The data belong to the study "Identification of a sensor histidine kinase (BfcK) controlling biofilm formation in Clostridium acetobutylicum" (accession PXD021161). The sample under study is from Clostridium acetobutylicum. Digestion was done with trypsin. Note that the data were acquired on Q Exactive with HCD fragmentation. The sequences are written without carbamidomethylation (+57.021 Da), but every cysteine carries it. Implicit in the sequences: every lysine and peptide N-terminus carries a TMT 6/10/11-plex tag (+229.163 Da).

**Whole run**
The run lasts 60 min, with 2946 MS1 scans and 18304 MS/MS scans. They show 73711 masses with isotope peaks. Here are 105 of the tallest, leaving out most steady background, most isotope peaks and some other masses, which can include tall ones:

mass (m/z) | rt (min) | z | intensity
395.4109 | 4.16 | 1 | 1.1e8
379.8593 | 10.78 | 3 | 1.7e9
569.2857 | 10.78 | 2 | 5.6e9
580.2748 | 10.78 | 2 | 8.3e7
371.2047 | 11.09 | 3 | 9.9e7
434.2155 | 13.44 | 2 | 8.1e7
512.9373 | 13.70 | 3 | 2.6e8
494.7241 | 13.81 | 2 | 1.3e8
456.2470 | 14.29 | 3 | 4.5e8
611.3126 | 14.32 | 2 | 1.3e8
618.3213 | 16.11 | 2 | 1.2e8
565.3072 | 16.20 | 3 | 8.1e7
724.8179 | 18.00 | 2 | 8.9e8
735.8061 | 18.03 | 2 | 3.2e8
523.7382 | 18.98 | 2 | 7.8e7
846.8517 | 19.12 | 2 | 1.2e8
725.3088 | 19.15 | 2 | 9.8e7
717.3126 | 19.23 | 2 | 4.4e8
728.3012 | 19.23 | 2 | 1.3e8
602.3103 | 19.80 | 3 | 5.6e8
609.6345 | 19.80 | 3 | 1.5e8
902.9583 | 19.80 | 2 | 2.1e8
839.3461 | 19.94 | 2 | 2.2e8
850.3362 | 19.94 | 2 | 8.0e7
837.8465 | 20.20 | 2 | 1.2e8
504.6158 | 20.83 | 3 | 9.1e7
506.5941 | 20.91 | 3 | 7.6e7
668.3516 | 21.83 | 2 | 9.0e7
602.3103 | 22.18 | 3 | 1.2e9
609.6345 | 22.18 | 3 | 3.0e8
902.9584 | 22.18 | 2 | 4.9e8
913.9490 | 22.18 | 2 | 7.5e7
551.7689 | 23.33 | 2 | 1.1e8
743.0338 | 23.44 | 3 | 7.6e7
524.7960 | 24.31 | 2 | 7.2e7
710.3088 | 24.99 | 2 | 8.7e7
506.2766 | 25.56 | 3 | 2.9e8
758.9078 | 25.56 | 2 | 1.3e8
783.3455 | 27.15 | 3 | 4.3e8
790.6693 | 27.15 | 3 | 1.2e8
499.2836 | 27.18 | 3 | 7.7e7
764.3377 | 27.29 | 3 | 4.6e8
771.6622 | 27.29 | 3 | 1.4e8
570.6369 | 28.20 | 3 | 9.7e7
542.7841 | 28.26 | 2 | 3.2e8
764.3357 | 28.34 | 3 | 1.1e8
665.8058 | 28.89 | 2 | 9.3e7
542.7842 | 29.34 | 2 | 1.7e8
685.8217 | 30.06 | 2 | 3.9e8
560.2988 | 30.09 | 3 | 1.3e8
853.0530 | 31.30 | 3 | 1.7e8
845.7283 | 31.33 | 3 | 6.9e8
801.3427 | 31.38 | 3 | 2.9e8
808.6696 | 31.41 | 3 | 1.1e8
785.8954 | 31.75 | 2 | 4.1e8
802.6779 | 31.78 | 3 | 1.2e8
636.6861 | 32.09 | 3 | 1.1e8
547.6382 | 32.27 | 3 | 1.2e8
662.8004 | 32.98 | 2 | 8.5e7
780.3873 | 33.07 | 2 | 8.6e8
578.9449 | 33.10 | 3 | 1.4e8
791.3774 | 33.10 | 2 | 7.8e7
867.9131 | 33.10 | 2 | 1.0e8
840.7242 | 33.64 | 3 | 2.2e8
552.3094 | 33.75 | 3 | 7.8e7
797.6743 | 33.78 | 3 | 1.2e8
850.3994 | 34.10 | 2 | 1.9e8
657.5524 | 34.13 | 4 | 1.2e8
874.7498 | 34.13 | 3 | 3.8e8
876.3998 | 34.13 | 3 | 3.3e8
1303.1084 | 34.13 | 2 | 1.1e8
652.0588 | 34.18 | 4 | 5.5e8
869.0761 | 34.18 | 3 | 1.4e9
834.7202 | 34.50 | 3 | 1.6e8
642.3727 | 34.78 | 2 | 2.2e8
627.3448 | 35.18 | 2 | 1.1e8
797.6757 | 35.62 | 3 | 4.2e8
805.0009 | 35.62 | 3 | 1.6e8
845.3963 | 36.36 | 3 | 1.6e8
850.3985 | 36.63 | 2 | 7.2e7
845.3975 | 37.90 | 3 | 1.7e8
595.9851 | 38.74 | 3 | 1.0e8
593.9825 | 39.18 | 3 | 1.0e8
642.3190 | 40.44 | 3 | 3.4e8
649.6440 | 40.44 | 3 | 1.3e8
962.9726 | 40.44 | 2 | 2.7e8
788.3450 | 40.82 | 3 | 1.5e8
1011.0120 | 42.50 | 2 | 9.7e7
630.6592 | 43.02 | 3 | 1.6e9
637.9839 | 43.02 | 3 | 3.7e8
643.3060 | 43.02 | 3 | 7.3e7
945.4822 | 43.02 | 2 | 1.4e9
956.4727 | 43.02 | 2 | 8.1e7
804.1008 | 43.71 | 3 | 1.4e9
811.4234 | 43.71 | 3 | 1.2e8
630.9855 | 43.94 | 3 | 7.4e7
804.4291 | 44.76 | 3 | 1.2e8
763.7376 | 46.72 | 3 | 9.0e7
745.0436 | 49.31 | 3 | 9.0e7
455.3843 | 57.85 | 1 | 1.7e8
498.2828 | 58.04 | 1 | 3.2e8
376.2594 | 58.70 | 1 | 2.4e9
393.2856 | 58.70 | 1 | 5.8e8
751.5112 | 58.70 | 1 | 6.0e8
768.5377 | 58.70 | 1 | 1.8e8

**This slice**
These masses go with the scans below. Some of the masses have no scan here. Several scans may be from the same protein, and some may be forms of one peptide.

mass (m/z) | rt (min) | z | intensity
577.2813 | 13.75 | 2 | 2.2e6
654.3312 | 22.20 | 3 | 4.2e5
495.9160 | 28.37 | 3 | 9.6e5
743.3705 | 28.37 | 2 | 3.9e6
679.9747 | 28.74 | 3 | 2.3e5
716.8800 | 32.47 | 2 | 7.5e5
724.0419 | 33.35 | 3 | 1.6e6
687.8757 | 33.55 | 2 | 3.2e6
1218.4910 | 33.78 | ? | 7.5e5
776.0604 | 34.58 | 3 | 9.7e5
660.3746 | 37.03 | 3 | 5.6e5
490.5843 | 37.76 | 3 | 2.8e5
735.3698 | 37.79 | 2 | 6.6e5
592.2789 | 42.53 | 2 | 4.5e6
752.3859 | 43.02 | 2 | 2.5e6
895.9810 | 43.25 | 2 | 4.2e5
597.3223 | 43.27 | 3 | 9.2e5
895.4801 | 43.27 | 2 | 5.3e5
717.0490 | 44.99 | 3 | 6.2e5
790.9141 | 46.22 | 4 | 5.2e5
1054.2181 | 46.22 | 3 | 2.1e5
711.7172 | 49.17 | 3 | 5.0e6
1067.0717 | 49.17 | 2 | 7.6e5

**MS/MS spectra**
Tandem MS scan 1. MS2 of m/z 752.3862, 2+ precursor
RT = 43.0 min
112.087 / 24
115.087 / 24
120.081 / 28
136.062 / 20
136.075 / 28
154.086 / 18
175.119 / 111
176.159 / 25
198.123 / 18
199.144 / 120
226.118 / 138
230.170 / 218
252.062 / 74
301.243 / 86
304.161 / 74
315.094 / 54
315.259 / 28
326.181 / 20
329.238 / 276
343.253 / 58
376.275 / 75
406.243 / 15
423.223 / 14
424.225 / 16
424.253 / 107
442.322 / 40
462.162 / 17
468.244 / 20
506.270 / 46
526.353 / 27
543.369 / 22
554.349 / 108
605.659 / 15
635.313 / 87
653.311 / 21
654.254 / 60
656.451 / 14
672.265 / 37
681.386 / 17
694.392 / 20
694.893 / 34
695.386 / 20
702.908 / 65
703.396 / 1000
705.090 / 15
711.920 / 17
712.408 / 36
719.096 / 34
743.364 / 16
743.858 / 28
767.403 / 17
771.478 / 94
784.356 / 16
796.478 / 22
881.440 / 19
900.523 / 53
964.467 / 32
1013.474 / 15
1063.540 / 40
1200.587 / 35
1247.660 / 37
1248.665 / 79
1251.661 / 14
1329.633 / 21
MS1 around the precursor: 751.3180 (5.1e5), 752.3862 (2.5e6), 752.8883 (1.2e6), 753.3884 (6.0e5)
Matches:
#1 LVTLDEYVS[Phospho]R (confidence 99%)
Source protein: Chaperone protein HtpG (htpG, Q97E05)
Ion assignments: y1 at 175.119 | b1 at 343.253 | b2 at 442.322 | b3 at 543.369 | b4 at 656.451 | b5 at 771.478 | b6 at 900.523 | y4-H3PO4 at 506.270 | y5-H3PO4 at 635.313 | y8-H3PO4 at 964.467 | y9-H3PO4 at 1063.540 | a1 at 315.259 | precursor-H3PO4^2 at 703.396 | immonium R-NH3 at 112.087 | immonium Y at 136.075 | cleaved tag at 230.170

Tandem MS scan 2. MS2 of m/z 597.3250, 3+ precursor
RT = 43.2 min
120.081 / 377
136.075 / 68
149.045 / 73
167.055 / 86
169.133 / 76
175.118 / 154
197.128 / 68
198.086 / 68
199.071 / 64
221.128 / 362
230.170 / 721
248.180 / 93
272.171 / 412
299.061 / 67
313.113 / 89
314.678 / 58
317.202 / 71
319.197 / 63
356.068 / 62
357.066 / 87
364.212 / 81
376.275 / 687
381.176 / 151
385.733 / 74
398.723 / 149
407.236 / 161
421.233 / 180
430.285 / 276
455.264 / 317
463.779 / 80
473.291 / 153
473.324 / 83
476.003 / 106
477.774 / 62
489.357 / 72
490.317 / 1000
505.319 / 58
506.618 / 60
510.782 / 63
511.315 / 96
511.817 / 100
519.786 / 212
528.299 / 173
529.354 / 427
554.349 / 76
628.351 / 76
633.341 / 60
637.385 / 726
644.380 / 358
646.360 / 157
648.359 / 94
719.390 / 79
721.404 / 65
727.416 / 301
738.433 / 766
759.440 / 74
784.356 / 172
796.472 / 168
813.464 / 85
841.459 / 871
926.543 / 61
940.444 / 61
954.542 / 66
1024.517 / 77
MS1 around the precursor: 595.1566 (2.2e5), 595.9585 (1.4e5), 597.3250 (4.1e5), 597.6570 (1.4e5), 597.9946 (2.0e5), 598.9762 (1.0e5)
Matches:
#1 SLVDT[Phospho]NITFNK (confidence 90%)
Source protein: Chaperone protein HtpG (htpG, Q97E05)
Ion assignments: y1 at 376.275 | y2 at 490.317 | y3 at 637.385 | y3^2 at 319.197 | y4 at 738.433 | b1 at 317.202 | b2 at 430.285 | b3 at 529.354 | b4 at 644.380 | y2-NH3 at 473.291 | y4-NH3 at 721.404 | b5-H3PO4 at 727.416 | b6-H3PO4 at 841.459 | b7-H3PO4 at 954.542 | immonium F at 120.081 | cleaved tag at 230.170

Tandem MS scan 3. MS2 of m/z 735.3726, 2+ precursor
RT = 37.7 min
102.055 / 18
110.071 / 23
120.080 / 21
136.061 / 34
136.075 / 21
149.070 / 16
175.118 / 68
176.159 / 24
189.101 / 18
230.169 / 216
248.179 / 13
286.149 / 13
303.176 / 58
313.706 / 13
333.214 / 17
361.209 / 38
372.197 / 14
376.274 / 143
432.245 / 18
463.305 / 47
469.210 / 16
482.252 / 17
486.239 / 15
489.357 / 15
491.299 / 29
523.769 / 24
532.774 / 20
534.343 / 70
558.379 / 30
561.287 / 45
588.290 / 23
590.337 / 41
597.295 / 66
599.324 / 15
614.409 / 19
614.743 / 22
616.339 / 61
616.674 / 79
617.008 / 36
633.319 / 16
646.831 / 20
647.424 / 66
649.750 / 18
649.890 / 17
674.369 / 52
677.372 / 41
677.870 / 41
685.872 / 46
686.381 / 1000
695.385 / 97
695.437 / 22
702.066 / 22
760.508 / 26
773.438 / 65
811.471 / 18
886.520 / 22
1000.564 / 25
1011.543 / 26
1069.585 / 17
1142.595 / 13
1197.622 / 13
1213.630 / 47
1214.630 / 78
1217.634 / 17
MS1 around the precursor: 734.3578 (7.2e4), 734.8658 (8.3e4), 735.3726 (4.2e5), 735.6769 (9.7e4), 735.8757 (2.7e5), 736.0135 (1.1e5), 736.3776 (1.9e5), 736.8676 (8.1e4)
Matches:
#1 MAELVLNS[Phospho]QR (confidence 99%)
Source protein: Trigger factor (tig, Q97FT6)
Ion assignments: y1 at 175.118 | y2 at 303.176 | b1 at 361.209 | b2 at 432.245 | b3 at 561.287 | b4 at 674.369 | b5 at 773.438 | b6 at 886.520 | b7 at 1000.564 | y2-NH3 at 286.149 | y3-H3PO4 at 372.197 | y4-H3PO4 at 486.239 | y5-H3PO4 at 599.324 | y7-H3PO4 at 811.471 | y9-H3PO4 at 1011.543 | b8-H3PO4 at 1069.585 | a1 at 333.214 | precursor-H3PO4^2 at 686.381 | immonium E at 102.055 | cleaved tag at 230.169

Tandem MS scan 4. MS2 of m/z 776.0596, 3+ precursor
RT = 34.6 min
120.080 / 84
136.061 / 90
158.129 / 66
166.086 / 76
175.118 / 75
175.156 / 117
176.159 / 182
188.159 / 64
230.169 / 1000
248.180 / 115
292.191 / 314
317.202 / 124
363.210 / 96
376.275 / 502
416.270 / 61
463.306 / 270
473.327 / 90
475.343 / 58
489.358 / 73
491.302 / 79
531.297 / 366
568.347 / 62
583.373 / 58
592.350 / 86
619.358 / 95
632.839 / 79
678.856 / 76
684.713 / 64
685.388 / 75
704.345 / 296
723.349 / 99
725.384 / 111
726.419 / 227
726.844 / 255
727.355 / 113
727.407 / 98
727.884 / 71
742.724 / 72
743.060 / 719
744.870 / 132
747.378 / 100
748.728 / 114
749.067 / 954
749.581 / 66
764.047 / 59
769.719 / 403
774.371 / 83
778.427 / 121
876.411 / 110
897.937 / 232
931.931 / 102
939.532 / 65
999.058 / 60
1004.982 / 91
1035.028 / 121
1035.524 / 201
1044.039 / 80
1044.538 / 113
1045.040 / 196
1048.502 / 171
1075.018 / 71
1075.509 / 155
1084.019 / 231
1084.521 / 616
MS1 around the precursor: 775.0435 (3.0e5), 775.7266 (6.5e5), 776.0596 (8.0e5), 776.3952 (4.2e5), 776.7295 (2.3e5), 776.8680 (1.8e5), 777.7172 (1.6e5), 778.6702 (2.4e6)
Matches:
#1 SVDSEEAY[Phospho]KWESK as its M+1 isotope (confidence 98%)
Source protein: Chaperone protein HtpG (htpG, Q97E05)
Ion assignments: y1 at 376.275 | y2 at 463.306 | y3 at 592.350 | y4 at 778.427 | y5^2 at 568.347 | y7^2 at 725.384 | y10^2 at 897.937 | y12^2 at 1004.982 | b1 at 317.202 | b2 at 416.270 | b3 at 531.297 | b6 at 876.411 | b9^2 at 774.371 | b11^2 at 931.931 | precursor-H3PO4^3 at 743.060 | precursor-H2O^3 at 769.719 | cleaved tag at 230.169

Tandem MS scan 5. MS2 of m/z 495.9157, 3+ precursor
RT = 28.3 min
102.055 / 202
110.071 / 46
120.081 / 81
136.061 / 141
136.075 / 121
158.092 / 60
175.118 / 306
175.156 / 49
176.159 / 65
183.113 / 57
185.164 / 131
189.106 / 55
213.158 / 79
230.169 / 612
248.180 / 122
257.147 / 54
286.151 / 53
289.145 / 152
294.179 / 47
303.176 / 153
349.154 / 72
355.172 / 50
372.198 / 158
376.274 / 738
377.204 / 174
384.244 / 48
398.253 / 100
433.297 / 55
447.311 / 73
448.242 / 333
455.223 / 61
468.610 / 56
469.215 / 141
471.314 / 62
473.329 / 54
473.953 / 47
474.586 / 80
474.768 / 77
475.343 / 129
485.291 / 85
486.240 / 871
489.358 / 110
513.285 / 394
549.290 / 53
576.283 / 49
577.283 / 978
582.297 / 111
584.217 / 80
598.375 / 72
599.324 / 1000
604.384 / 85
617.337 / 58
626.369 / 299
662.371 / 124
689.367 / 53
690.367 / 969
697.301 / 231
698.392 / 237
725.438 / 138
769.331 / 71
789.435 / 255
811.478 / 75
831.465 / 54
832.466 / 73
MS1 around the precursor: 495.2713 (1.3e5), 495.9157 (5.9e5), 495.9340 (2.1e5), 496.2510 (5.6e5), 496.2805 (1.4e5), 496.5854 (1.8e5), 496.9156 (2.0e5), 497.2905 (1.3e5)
Relative to scan 3, the neutral mass is about 15.99 Da heavier. Shared peaks include scan 3's y1 and y2. Moved by the same mass: scan 3's b1 to 377.204, b2 to 448.242, b3 to 577.283, b4 to 690.367, b5 to 789.435.
Matches:
#1 M[Oxidation]AELVLNS[Phospho]QR (confidence 99%)
Source protein: Trigger factor (tig, Q97FT6)
Ion assignments: y1 at 175.118 | y2 at 303.176 | y4 at 584.217 | y5 at 697.301 | y5^2 at 349.154 | b1 at 377.204 | b2 at 448.242 | b3 at 577.283 | b4 at 690.367 | b5 at 789.435 | y1-NH3 at 158.092 | y2-NH3 at 286.151 | y3-H3PO4 at 372.198 | y4-H3PO4 at 486.240 | y5-H3PO4 at 599.324 | y6-H3PO4 at 698.392 | y7-H3PO4 at 811.478 | b2-CH4SO at 384.244 | b3-CH4SO at 513.285 | b4-CH4SO at 626.369 | b5-CH4SO at 725.438 | a3 at 549.290 | a4 at 662.371 | int. LV-CO at 185.164 | int. LV at 213.158 | immonium E at 102.055 | cleaved tag at 230.169

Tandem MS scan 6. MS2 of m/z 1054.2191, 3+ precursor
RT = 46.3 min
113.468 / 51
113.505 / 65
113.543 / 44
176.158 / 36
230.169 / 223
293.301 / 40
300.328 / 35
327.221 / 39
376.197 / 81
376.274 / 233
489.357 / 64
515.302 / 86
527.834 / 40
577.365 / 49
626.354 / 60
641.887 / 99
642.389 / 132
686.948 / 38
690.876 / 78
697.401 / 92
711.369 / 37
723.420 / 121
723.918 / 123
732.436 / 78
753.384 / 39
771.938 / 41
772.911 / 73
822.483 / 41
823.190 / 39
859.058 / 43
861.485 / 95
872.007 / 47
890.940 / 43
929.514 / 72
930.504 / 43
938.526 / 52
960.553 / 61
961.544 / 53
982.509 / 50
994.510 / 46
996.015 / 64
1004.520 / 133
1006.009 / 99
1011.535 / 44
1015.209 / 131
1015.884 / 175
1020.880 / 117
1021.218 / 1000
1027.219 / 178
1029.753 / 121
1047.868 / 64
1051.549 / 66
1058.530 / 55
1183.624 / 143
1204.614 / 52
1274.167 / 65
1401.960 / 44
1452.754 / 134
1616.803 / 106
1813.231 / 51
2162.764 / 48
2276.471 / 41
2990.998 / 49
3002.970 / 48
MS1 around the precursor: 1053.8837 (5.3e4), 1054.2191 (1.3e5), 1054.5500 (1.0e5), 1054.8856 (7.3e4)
Matches:
#1 GVEVT[Phospho]KVEYPVTDEDVENELK as its M+1 isotope (confidence 99%)
Source protein: Trigger factor (tig, Q97FT6)
Ion assignments: y1 at 376.274 | y2 at 489.357 | y4 at 732.436 | y5 at 861.485 | y6 at 960.553 | y8 at 1204.614 | y12 at 1616.803 | y15^2 at 1004.520 | b3 at 515.302 | b7^2 at 626.354 | b8^2 at 690.876 | y18-H3PO4^2 at 1274.167 | b5-H3PO4 at 697.401 | b6-H3PO4^2 at 527.834 | b7-H3PO4^2 at 577.365 | b8-H3PO4^2 at 641.887 | b9-H3PO4^2 at 723.420 | b10-H3PO4^2 at 771.938 | b12-H3PO4^2 at 872.007 | b13-H3PO4^2 at 929.514 | b15-H3PO4^2 at 1051.549 | precursor-H3PO4^3 at 1021.218 | precursor-H2O^3 at 1047.868 | cleaved tag at 230.169 | b8-H3PO4^2+i at 642.389 | b9-H3PO4^2+i at 723.918

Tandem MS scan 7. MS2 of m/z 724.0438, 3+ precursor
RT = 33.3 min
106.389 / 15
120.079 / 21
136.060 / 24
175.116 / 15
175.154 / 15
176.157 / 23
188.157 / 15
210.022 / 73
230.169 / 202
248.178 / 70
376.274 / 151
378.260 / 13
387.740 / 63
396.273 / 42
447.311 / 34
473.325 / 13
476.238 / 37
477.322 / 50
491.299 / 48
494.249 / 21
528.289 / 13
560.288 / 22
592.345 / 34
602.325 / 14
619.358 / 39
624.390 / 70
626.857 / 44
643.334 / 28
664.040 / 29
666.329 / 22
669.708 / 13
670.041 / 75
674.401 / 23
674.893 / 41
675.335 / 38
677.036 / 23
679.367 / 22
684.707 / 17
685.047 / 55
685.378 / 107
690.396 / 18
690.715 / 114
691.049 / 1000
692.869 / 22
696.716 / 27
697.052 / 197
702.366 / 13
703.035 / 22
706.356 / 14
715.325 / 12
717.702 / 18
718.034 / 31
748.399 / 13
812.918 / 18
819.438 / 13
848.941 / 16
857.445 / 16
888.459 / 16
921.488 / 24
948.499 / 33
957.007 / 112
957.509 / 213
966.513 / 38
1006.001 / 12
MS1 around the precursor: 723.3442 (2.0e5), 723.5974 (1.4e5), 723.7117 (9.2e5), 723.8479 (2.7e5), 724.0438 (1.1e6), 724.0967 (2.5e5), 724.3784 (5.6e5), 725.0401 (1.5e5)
Matches:
#1 SGSFAFKS[Phospho]ENEAK as its M+1 isotope (confidence 90%)
Source protein: Chaperone protein HtpG (htpG, Q97E05)
Ion assignments: y1 at 376.274 | y2 at 447.311 | y4 at 690.396 | y5 at 819.438 | b7^2 at 592.345 | y6-H3PO4 at 888.459 | b8-H3PO4^2 at 626.857 | b10-H3PO4^2 at 748.399 | b11-H3PO4^2 at 812.918 | precursor-H3PO4^3 at 691.049 | precursor-H2O^3 at 717.702 | precursor-NH3^3 at 718.034 | immonium F at 120.079 | cleaved tag at 230.169

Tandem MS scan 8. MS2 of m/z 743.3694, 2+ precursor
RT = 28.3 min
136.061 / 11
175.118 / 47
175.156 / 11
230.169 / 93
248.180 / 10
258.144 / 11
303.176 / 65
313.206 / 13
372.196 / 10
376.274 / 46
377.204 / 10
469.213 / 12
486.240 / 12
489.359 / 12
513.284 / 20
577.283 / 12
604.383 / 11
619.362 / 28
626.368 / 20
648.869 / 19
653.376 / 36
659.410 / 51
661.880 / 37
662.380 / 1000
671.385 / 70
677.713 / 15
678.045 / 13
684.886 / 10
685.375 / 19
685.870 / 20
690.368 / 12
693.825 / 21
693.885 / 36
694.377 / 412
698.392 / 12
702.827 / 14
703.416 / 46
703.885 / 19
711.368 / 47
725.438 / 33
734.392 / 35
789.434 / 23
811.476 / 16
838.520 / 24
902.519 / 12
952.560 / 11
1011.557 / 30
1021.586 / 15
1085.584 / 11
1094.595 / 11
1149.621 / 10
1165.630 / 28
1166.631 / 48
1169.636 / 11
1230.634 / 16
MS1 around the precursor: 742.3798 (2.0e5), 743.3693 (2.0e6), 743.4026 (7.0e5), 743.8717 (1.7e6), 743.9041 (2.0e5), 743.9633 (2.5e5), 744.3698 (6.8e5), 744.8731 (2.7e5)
The same neutral mass as scan 5, at another charge and at about the same time. The peaks in common include that scan's b1, b3, b4, b5, y1 and y2.
Matches:
#1 M[Oxidation]AELVLNS[Phospho]QR (confidence 99%)
Source protein: Trigger factor (tig, Q97FT6)
Ion assignments: y1 at 175.118 | y2 at 303.176 | b1 at 377.204 | b3 at 577.283 | b4 at 690.368 | b5 at 789.434 | b6 at 902.519 | y3-H3PO4 at 372.196 | y4-H3PO4 at 486.240 | y6-H3PO4 at 698.392 | y7-H3PO4 at 811.476 | y9-H3PO4 at 1011.557 | b3-CH4SO at 513.284 | b4-CH4SO at 626.368 | b5-CH4SO at 725.438 | b6-CH4SO at 838.520 | b7-CH4SO at 952.560 | b8-H3PO4 at 1085.584 | precursor-H3PO4^2 at 694.377 | precursor-CH4SO^2 at 711.368 | cleaved tag at 230.169

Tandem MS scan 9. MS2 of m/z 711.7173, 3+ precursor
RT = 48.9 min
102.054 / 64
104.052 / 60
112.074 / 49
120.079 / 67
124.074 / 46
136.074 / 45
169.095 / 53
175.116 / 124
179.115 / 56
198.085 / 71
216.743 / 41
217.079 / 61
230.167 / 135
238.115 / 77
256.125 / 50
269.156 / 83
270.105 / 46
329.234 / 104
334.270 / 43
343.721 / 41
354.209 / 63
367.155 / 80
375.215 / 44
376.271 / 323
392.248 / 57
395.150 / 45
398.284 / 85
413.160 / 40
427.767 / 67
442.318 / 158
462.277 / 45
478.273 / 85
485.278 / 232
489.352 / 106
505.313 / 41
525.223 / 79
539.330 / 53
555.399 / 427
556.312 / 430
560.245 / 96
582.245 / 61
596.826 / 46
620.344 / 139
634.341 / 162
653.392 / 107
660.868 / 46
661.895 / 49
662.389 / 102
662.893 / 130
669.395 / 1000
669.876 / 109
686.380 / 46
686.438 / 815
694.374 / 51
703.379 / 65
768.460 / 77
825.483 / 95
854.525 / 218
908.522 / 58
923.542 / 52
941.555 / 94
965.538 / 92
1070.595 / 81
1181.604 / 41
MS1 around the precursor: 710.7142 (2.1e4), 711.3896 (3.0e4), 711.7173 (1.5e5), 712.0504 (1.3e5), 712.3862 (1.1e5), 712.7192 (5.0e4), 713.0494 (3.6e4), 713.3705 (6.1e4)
Matches:
#1 VLIMPASEGT[Phospho]GVIAGGPVR (confidence 99%)
Source protein: Small ribosomal subunit protein uS5 (rpsE, Q97EJ5)
Ion assignments: y1 at 175.116 | y5 at 485.278 | y6 at 556.312 | y7 at 669.395 | y8 at 768.460 | y9 at 825.483 | b1 at 329.234 | b2 at 442.318 | b3 at 555.399 | b4 at 686.438 | b6 at 854.525 | b7 at 941.555 | b8 at 1070.595 | y3-NH3 at 354.209 | y10-H3PO4 at 908.522 | y11-H3PO4 at 965.538 | y13-H3PO4 at 1181.604 | b7-H2O at 923.542 | int. PA at 169.095 | int. SE at 217.079 | int. PAS-H2O at 238.115 | int. PAS at 256.125 | immonium E at 102.054 | immonium M at 104.052 | cleaved tag at 230.167

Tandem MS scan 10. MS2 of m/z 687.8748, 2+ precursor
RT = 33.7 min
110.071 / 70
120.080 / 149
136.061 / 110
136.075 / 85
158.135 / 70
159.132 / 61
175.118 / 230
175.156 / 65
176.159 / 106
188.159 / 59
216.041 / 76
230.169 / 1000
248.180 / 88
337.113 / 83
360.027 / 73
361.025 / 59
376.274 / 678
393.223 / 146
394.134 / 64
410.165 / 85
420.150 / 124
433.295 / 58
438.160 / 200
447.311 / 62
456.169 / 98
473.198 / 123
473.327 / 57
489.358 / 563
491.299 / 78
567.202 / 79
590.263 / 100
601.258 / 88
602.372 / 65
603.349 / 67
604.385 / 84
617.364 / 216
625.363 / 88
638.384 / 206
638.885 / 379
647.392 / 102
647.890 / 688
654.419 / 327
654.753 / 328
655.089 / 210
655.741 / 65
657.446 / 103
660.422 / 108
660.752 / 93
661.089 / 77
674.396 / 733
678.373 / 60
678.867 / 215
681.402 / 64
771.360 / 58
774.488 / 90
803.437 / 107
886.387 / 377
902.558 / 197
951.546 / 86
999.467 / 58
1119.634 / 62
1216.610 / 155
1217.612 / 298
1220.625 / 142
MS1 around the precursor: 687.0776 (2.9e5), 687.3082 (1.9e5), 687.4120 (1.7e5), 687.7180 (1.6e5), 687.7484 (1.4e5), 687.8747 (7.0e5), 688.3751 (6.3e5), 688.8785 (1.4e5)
Matches:
#1 Y[Phospho]QGLDLK (confidence 99%)
Source protein: Trigger factor (tig, Q97FT6)
Ion assignments: y1 at 376.274 | y2 at 489.358 | y3 at 604.385 | y5 at 774.488 | b1 at 473.198 | b2 at 601.258 | b4 at 771.360 | b5 at 886.387 | b6 at 999.467 | precursor-H3PO4^2 at 638.885 | precursor-H2O^2 at 678.867 | immonium Y at 136.075 | immonium Y(ph) at 216.041 | cleaved tag at 230.169

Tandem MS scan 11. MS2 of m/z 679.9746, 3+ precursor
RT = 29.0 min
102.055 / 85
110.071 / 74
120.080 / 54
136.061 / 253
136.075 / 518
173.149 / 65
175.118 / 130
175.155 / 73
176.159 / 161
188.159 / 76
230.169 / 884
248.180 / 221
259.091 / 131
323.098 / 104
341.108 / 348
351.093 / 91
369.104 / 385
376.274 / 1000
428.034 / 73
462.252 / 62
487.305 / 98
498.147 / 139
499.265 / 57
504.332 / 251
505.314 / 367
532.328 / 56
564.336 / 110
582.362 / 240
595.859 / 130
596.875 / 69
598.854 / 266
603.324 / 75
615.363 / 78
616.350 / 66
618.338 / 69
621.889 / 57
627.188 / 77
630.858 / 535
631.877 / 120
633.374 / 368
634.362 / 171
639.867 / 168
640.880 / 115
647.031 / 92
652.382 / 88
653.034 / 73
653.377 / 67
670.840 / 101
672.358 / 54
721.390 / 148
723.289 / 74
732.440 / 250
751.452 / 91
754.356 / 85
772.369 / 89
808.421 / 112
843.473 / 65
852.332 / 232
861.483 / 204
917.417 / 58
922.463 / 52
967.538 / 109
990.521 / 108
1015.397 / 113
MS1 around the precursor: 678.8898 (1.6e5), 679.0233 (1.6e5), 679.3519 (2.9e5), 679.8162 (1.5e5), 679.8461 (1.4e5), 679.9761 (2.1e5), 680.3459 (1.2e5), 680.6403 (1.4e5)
Matches:
#1 S[Phospho]YYEYTNSSEEK (confidence 85%)
#2 SYY[Phospho]EYTNSSEEK (confidence 10%)
Source protein: Trigger factor (tig, Q97FT6)
Ion assignments (first sequence): y1 at 376.274 | y2 at 505.314 | y3 at 634.362 | y4 at 721.390 | y5 at 808.421 | y6 at 922.463 | b3 at 723.289 | b4 at 852.332 | b5 at 1015.397 | y2-H2O at 487.305 | y3-H2O at 616.350 | b2-H3PO4 at 462.252 | b4-H3PO4 at 754.356 | b5-H3PO4 at 917.417 | immonium E at 102.055 | immonium Y at 136.075 | cleaved tag at 230.169

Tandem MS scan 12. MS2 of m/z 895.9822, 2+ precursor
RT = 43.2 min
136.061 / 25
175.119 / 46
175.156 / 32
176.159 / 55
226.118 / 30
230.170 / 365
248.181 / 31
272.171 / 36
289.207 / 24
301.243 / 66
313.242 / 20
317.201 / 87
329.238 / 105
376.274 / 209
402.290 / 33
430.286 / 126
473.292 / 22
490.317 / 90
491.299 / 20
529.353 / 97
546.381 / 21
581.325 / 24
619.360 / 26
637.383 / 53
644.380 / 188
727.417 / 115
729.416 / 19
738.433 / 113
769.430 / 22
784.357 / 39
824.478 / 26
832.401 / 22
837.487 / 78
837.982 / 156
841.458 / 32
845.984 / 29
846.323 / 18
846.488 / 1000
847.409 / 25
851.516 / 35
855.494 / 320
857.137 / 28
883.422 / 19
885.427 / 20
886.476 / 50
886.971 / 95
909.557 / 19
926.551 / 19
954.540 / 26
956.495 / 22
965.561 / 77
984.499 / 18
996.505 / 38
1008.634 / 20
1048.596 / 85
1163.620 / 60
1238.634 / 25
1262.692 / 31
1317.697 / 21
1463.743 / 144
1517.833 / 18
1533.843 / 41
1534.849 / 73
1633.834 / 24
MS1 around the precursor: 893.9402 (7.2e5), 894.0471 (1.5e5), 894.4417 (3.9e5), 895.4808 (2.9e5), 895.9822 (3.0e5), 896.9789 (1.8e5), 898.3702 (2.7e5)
Matches:
#1 SLVDT[Phospho]NITFNK as its M+1 isotope (confidence 99%)
Source protein: Chaperone protein HtpG (htpG, Q97E05)
Ion assignments: y1 at 376.274 | y2 at 490.317 | y3 at 637.383 | y4 at 738.433 | y5 at 851.516 | y6 at 965.561 | b1 at 317.201 | b2 at 430.286 | b3 at 529.353 | b4 at 644.380 | y2-NH3 at 473.292 | y7-H3PO4 at 1048.596 | y8-H3PO4 at 1163.620 | y9-H3PO4 at 1262.692 | b5-H3PO4 at 727.417 | b6-H3PO4 at 841.458 | b7-H3PO4 at 954.540 | a1 at 289.207 | a2 at 402.290 | precursor-H3PO4^2 at 846.488 | precursor-H2O^2 at 886.476 | precursor-NH3^2 at 886.971 | cleaved tag at 230.170

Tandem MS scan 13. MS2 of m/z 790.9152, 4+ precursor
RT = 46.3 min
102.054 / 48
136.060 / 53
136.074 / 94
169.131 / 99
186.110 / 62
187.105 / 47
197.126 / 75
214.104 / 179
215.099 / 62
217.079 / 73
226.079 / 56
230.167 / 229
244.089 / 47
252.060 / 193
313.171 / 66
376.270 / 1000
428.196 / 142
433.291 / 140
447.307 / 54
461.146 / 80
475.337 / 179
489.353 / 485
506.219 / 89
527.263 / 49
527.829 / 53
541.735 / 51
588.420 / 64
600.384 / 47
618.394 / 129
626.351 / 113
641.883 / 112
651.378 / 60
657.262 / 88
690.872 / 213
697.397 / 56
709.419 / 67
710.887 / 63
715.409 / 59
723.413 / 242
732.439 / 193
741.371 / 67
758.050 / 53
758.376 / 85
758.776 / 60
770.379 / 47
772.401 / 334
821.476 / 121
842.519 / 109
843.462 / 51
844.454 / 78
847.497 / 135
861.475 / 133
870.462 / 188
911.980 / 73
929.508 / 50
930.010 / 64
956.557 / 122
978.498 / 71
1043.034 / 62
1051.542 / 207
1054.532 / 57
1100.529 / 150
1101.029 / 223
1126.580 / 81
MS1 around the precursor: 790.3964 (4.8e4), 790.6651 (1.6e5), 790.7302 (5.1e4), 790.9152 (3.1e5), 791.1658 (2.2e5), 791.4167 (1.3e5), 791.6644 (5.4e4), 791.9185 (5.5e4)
Matches:
#1 GVEVT[Phospho]KVEYPVTDEDVENELK as its M+1 isotope (confidence 99%)
Source protein: Trigger factor (tig, Q97FT6)
Ion assignments: y1 at 376.270 | y2 at 489.353 | y3 at 618.394 | y4 at 732.439 | y5 at 861.475 | b7^2 at 626.351 | b8^2 at 690.872 | b9^2 at 772.401 | b11^2 at 870.462 | b13^2 at 978.498 | b15^2 at 1100.529 | y3-H2O at 600.384 | y4-NH3 at 715.409 | y5-H2O at 843.462 | y5-NH3 at 844.454 | b5-H3PO4 at 697.397 | b6-H3PO4^2 at 527.829 | b8-H3PO4^2 at 641.883 | b9-H3PO4^2 at 723.413 | b11-H3PO4^2 at 821.476 | b12-H2O^2 at 911.980 | b13-H3PO4^2 at 929.508 | b15-H3PO4^2 at 1051.542 | int. PV-CO at 169.131 | int. DV-CO at 187.105 | int. PV at 197.126 | int. DV at 215.099 | int. TD at 217.079 | int. EN-H2O at 226.079 | int. EN at 244.089 | int. TDED at 461.146 | int. PVTDED at 657.262 | immonium E at 102.054 | immonium Y at 136.074 | cleaved tag at 230.167 | b13-H3PO4^2+i at 930.010 | b15^2+i at 1101.029

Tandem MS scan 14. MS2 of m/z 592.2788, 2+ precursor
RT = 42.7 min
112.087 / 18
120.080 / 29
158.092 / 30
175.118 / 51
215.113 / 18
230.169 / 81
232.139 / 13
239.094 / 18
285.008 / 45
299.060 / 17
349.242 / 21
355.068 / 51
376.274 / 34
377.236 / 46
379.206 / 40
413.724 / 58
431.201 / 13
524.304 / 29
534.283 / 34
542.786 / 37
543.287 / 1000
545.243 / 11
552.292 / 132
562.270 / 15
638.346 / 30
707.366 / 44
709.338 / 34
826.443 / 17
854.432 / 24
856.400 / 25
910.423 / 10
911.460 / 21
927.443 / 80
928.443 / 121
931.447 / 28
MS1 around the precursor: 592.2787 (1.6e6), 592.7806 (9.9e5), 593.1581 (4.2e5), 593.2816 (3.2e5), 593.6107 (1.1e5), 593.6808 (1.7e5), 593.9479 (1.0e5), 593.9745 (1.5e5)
Matches:
#1 FFNS[Phospho]FGR (confidence 99%)
Source protein: Chaperone protein HtpG (htpG, Q97E05)
Ion assignments: y1 at 175.118 | y2 at 232.139 | y3 at 379.206 | b1 at 377.236 | b2 at 524.304 | b3 at 638.346 | y1-NH3 at 158.092 | y2-NH3 at 215.113 | y5-H3PO4 at 562.270 | y6-H3PO4 at 709.338 | b4-H3PO4 at 707.366 | b5-H3PO4 at 854.432 | b6-H3PO4 at 911.460 | a1 at 349.242 | precursor-H3PO4^2 at 543.287 | immonium R-NH3 at 112.087 | immonium F at 120.080 | cleaved tag at 230.169

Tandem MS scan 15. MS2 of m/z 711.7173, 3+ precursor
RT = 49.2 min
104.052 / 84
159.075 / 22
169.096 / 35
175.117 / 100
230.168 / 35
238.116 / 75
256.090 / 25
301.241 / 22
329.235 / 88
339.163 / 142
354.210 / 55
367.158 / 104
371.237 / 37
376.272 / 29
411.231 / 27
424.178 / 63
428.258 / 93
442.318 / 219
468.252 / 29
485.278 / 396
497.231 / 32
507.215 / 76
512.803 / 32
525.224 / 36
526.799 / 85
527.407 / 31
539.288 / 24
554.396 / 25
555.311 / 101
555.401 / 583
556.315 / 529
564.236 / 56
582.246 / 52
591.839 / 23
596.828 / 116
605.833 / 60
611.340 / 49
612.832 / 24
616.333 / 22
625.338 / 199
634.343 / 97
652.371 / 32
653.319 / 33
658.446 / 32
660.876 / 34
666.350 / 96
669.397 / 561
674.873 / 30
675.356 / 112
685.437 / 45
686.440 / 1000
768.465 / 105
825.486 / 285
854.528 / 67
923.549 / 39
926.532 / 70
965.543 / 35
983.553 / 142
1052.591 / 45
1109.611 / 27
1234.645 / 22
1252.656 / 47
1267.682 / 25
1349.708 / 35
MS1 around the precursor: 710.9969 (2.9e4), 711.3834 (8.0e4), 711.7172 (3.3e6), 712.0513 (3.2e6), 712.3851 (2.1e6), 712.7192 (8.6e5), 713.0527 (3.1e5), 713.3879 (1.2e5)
Same precursor as scan 9 and at about the same time. A modification may sit on another residue here, which would move the fragments between the two sites. Recurring here: scan 9's b4, b6, y1, y5, y6, y7, y8 and y9.
Matches:
#1 VLIMPAS[Phospho]EGTGVIAGGPVR (confidence 99%)
Source protein: Small ribosomal subunit protein uS5 (rpsE, Q97EJ5)
Ion assignments: y1 at 175.117 | y3 at 371.237 | y4 at 428.258 | y5 at 485.278 | y6 at 556.315 | y7 at 669.397 | y8 at 768.465 | y9 at 825.486 | y10 at 926.532 | y11 at 983.553 | b1 at 329.235 | b2 at 442.318 | b3 at 555.401 | b4 at 686.440 | b6 at 854.528 | y3-NH3 at 354.210 | y4-NH3 at 411.231 | y5-NH3 at 468.252 | y6-NH3 at 539.288 | y7-NH3 at 652.371 | y11-H2O at 965.543 | y14-H3PO4 at 1252.656 | y15-H3PO4 at 1349.708 | y15-H3PO4^2 at 675.356 | b7-H3PO4 at 923.549 | b8-H3PO4 at 1052.591 | b9-H3PO4 at 1109.611 | b11-H3PO4 at 1267.682 | a1 at 301.241 | a3 at 527.407 | a4 at 658.446 | int. GT at 159.075 | int. PA at 169.096 | immonium M at 104.052 | cleaved tag at 230.168

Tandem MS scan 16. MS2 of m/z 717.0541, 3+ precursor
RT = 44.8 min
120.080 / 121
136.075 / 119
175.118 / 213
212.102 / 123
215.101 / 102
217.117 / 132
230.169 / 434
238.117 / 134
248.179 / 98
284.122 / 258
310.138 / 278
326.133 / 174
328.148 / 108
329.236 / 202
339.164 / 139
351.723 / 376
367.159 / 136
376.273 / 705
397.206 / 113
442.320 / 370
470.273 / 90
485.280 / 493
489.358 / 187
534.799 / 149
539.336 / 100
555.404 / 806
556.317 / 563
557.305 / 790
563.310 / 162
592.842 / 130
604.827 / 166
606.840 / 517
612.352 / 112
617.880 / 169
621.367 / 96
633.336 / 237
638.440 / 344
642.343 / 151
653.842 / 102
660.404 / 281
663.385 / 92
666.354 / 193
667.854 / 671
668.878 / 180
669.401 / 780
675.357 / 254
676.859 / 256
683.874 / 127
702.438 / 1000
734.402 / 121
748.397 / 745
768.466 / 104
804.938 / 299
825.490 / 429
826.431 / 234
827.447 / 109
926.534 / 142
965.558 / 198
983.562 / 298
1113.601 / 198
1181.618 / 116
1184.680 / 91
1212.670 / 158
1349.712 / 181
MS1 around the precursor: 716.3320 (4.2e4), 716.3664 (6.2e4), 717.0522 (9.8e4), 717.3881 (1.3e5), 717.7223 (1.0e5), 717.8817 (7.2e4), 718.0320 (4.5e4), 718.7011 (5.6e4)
Relative to scan 9, the neutral mass is about 16.01 Da heavier. Shared peaks include that scan's b2, b3, y1, y5, y6, y7, y8 and y9. Shifted by that mass: that scan's b4 to 702.438.
Matches:
#1 VLIM[Oxidation]PAS[Phospho]EGTGVIAGGPVR (confidence 90%)
Source protein: Small ribosomal subunit protein uS5 (rpsE, Q97EJ5)
Ion assignments: y1 at 175.118 | y5 at 485.280 | y6 at 556.317 | y7 at 669.401 | y8 at 768.466 | y9 at 825.490 | y10 at 926.534 | y11 at 983.562 | b1 at 329.236 | b2 at 442.320 | b3 at 555.404 | b4 at 702.438 | y13-H3PO4 at 1181.618 | y15-H3PO4 at 1349.712 | y15-H3PO4^2 at 675.357 | b4-CH4SO at 638.440 | int. GGP at 212.102 | cleaved tag at 230.169

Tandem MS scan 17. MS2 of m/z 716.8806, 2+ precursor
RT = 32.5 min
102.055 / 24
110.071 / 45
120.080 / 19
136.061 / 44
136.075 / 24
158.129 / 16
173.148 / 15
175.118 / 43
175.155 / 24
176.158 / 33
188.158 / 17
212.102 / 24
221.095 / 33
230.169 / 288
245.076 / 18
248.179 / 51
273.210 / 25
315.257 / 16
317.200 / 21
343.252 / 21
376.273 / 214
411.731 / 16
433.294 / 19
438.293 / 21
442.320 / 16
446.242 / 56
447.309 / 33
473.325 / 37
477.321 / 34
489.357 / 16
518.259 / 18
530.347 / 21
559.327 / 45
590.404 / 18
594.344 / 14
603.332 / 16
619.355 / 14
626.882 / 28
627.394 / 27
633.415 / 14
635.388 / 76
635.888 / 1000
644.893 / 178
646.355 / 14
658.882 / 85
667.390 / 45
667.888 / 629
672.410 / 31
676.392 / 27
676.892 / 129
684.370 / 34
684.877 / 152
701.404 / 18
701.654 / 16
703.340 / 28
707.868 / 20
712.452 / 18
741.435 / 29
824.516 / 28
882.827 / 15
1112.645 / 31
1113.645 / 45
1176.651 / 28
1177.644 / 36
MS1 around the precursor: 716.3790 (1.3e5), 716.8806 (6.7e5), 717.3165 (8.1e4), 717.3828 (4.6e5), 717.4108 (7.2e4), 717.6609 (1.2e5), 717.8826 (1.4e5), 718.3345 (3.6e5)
Matches:
#1 SELLS[Phospho]M[Oxidation]AK (confidence 99%)
Source protein: Chaperone protein HtpG (htpG, Q97E05)
Ion assignments: y1 at 376.273 | y2 at 447.309 | y3 at 594.344 | b1 at 317.200 | b2 at 446.242 | b3 at 559.327 | b4 at 672.410 | y3-CH4SO at 530.347 | b5-H3PO4 at 741.435 | precursor-H3PO4^2 at 667.888 | precursor-CH4SO^2 at 684.877 | precursor-H2O^2 at 707.868 | immonium E at 102.055 | cleaved tag at 230.169

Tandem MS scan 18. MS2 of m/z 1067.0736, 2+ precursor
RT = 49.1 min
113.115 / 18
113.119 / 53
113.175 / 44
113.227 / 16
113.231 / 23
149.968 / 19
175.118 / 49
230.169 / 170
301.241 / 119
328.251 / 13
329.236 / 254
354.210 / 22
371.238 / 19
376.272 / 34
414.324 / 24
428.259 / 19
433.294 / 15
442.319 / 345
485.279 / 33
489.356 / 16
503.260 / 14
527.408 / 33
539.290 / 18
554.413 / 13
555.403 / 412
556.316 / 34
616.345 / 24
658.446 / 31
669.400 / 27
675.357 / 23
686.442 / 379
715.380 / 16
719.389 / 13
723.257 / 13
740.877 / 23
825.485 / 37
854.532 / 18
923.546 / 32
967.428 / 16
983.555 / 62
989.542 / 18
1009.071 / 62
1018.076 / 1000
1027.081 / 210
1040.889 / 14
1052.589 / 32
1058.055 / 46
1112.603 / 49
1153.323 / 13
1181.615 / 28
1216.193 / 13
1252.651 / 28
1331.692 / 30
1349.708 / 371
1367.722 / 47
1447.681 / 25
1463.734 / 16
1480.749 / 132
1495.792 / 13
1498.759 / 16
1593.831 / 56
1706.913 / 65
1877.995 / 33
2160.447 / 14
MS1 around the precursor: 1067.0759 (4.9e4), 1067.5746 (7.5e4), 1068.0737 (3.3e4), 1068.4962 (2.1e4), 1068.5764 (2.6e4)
The same neutral mass as scan 9, at another charge and at about the same time. A modification may sit on another residue here, which would move the fragments between the two sites. Recurring here: that scan's b3, b4, b6, y1, y5, y6, y7 and y9.
Matches:
#1 VLIMPAS[Phospho]EGTGVIAGGPVR (confidence 99%)
Source protein: Small ribosomal subunit protein uS5 (rpsE, Q97EJ5)
Ion assignments: y1 at 175.118 | y3 at 371.238 | y4 at 428.259 | y5 at 485.279 | y6 at 556.316 | y7 at 669.400 | y9 at 825.485 | y11 at 983.555 | y12 at 1112.603 | y15 at 1447.681 | b1 at 329.236 | b2 at 442.319 | b3 at 555.403 | b4 at 686.442 | b6 at 854.532 | y3-NH3 at 354.210 | y6-NH3 at 539.290 | y13-H3PO4 at 1181.615 | y14-H3PO4 at 1252.651 | y15-H3PO4 at 1349.708 | y15-H3PO4^2 at 675.357 | y16-H3PO4 at 1480.749 | y16-H3PO4^2 at 740.877 | y17-H3PO4 at 1593.831 | y18-H3PO4 at 1706.913 | b7-H3PO4 at 923.546 | b8-H3PO4 at 1052.589 | a1 at 301.241 | a2 at 414.324 | a3 at 527.408 | a4 at 658.446 | precursor-H3PO4^2 at 1018.076 | precursor-H2O^2 at 1058.055 | cleaved tag at 230.169

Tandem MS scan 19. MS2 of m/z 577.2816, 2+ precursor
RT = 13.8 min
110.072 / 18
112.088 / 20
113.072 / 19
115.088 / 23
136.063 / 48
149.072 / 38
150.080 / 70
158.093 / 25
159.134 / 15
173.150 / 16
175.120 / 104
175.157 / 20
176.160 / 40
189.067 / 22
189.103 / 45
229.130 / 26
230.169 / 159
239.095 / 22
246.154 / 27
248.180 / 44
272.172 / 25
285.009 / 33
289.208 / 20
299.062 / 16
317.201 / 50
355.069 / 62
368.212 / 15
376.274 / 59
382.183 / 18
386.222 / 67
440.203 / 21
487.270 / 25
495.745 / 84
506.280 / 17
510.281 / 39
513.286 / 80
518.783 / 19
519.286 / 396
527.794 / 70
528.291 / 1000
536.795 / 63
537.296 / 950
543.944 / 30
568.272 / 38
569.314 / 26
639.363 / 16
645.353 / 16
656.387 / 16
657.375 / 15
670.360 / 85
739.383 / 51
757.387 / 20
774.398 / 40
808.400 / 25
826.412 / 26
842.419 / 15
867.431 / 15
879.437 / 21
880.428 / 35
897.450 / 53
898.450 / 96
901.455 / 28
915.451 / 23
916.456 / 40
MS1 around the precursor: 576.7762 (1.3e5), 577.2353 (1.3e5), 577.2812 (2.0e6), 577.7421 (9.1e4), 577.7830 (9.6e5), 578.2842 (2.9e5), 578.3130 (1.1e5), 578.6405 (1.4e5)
Matches:
#1 SLGS[Phospho]NNPR (confidence 35%)
#2 other (confidence 65%)
Source protein: Small ribosomal subunit protein uS5 (rpsE, Q97EJ5), if the peptide is right
Ion assignments: y1 at 175.120 | y2 at 272.172 | y3 at 386.222 | b1 at 317.201 | y1-NH3 at 158.093 | y7-H3PO4 at 739.383 | b5-H3PO4 at 670.360 | a1 at 289.208 | precursor-H3PO4^2 at 528.291 | precursor-H2O^2 at 568.272 | immonium R-NH3 at 112.088 | cleaved tag at 230.169

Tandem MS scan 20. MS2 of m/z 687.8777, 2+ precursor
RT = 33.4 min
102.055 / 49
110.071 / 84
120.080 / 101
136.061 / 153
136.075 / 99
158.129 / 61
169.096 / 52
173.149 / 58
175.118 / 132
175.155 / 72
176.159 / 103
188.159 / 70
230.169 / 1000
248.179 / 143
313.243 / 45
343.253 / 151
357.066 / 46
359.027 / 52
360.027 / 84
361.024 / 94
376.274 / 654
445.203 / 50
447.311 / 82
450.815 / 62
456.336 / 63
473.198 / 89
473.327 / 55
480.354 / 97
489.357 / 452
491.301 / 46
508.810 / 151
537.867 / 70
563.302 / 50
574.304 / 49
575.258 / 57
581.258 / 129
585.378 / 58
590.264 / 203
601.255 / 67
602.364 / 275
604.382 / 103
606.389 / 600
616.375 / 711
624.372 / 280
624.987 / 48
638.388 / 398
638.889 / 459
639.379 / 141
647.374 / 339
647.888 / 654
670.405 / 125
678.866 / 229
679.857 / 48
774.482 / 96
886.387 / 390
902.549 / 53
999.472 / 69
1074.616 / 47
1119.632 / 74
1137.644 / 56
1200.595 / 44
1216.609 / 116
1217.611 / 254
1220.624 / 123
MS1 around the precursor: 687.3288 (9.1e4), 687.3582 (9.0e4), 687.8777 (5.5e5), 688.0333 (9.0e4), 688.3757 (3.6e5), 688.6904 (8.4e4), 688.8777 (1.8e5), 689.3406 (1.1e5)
The same precursor as scan 10 and at about the same time. The peaks in common include scan 10's b1, b2, b5, b6, y1, y2, y3 and y5.
Matches:
#1 Y[Phospho]QGLDLK (confidence 98%)
Source protein: Trigger factor (tig, Q97FT6)
Ion assignments: y1 at 376.274 | y2 at 489.357 | y3 at 604.382 | y5 at 774.482 | y6 at 902.549 | b1 at 473.198 | b2 at 601.255 | b5 at 886.387 | b6 at 999.472 | a1 at 445.203 | precursor-H3PO4^2 at 638.889 | precursor-H2O^2 at 678.866 | immonium Y at 136.075 | cleaved tag at 230.169

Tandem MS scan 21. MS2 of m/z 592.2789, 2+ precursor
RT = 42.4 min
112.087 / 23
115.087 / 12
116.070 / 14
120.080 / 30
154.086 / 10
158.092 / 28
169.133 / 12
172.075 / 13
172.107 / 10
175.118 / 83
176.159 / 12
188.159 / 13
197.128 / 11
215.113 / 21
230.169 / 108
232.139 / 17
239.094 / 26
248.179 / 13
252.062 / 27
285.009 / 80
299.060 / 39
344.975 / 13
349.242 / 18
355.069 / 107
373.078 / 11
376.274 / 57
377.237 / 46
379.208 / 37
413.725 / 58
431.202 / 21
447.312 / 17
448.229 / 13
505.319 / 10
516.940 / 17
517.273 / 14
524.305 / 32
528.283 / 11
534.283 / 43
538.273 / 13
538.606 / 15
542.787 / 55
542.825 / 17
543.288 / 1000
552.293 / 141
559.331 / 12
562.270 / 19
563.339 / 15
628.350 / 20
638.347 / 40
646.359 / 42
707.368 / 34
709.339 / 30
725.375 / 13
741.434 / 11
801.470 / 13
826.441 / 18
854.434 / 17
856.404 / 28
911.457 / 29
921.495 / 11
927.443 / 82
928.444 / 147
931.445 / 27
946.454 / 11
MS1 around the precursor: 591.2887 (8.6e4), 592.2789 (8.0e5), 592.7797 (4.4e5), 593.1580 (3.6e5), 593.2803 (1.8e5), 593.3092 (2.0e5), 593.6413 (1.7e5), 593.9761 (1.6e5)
Same precursor as scan 14 and at about the same time. Shared peaks include scan 14's b1, b2, b3, y1, y2 and y3.
Matches:
#1 FFNS[Phospho]FGR (confidence 99%)
Source protein: Chaperone protein HtpG (htpG, Q97E05)
Ion assignments: y1 at 175.118 | y2 at 232.139 | y3 at 379.208 | b1 at 377.237 | b2 at 524.305 | b3 at 638.347 | y1-NH3 at 158.092 | y2-NH3 at 215.113 | y4-H3PO4 at 448.229 | y5-H3PO4 at 562.270 | y6-H3PO4 at 709.339 | b4-H3PO4 at 707.368 | b5-H3PO4 at 854.434 | b6-H3PO4 at 911.457 | a1 at 349.242 | precursor-H3PO4^2 at 543.288 | immonium R-NH3 at 112.087 | immonium F at 120.080 | cleaved tag at 230.169

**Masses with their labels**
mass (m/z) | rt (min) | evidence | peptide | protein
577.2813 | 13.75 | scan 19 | SLGS[Phospho]NNPR (only a guess) | rpsE, if the peptide is right
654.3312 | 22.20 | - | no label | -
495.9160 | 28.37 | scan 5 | M[Oxidation]AELVLNS[Phospho]QR | tig
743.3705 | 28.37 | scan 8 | M[Oxidation]AELVLNS[Phospho]QR | tig
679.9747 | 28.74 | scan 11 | S[Phospho]YYEYTNSSEEK (site uncertain) | tig
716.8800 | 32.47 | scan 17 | SELLS[Phospho]M[Oxidation]AK | htpG
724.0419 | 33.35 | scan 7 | SGSFAFKS[Phospho]ENEAK as its M+1 isotope | htpG
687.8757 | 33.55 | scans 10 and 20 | Y[Phospho]QGLDLK | tig
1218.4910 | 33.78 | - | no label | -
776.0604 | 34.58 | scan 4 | SVDSEEAY[Phospho]KWESK as its M+1 isotope | htpG
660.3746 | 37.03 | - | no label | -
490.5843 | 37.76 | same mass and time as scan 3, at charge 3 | MAELVLNS[Phospho]QR | tig
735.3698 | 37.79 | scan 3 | MAELVLNS[Phospho]QR | tig
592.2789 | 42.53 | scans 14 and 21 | FFNS[Phospho]FGR | htpG
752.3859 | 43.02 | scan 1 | LVTLDEYVS[Phospho]R | htpG
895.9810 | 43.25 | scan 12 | SLVDT[Phospho]NITFNK as its M+1 isotope | htpG
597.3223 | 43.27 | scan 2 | SLVDT[Phospho]NITFNK | htpG
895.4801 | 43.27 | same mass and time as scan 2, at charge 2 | SLVDT[Phospho]NITFNK | htpG
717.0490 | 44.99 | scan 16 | VLIM[Oxidation]PAS[Phospho]EGTGVIAGGPVR | rpsE
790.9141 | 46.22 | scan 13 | GVEVT[Phospho]KVEYPVTDEDVENELK as its M+1 isotope | tig
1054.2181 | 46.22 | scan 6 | GVEVT[Phospho]KVEYPVTDEDVENELK as its M+1 isotope | tig
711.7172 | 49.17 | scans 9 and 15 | VLIMPAS[Phospho]EGTGVIAGGPVR | rpsE
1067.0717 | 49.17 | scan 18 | VLIMPAS[Phospho]EGTGVIAGGPVR | rpsE

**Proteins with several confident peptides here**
- Scans 1, 2, 4, 7, 12, 14, 17 and 21: 6 peptides of Chaperone protein HtpG (htpG, Q97E05). These scans cover residues 47-57, 97-109, 138-150, 363-370, 379-385 and 416-425 of its 624 residues.
- Scans 3, 5, 6, 8, 10, 11, 13 and 20: 4 peptides of Trigger factor (tig, Q97FT6). These scans cover residues 123-143, 326-344 and 398-407 of its 431 residues.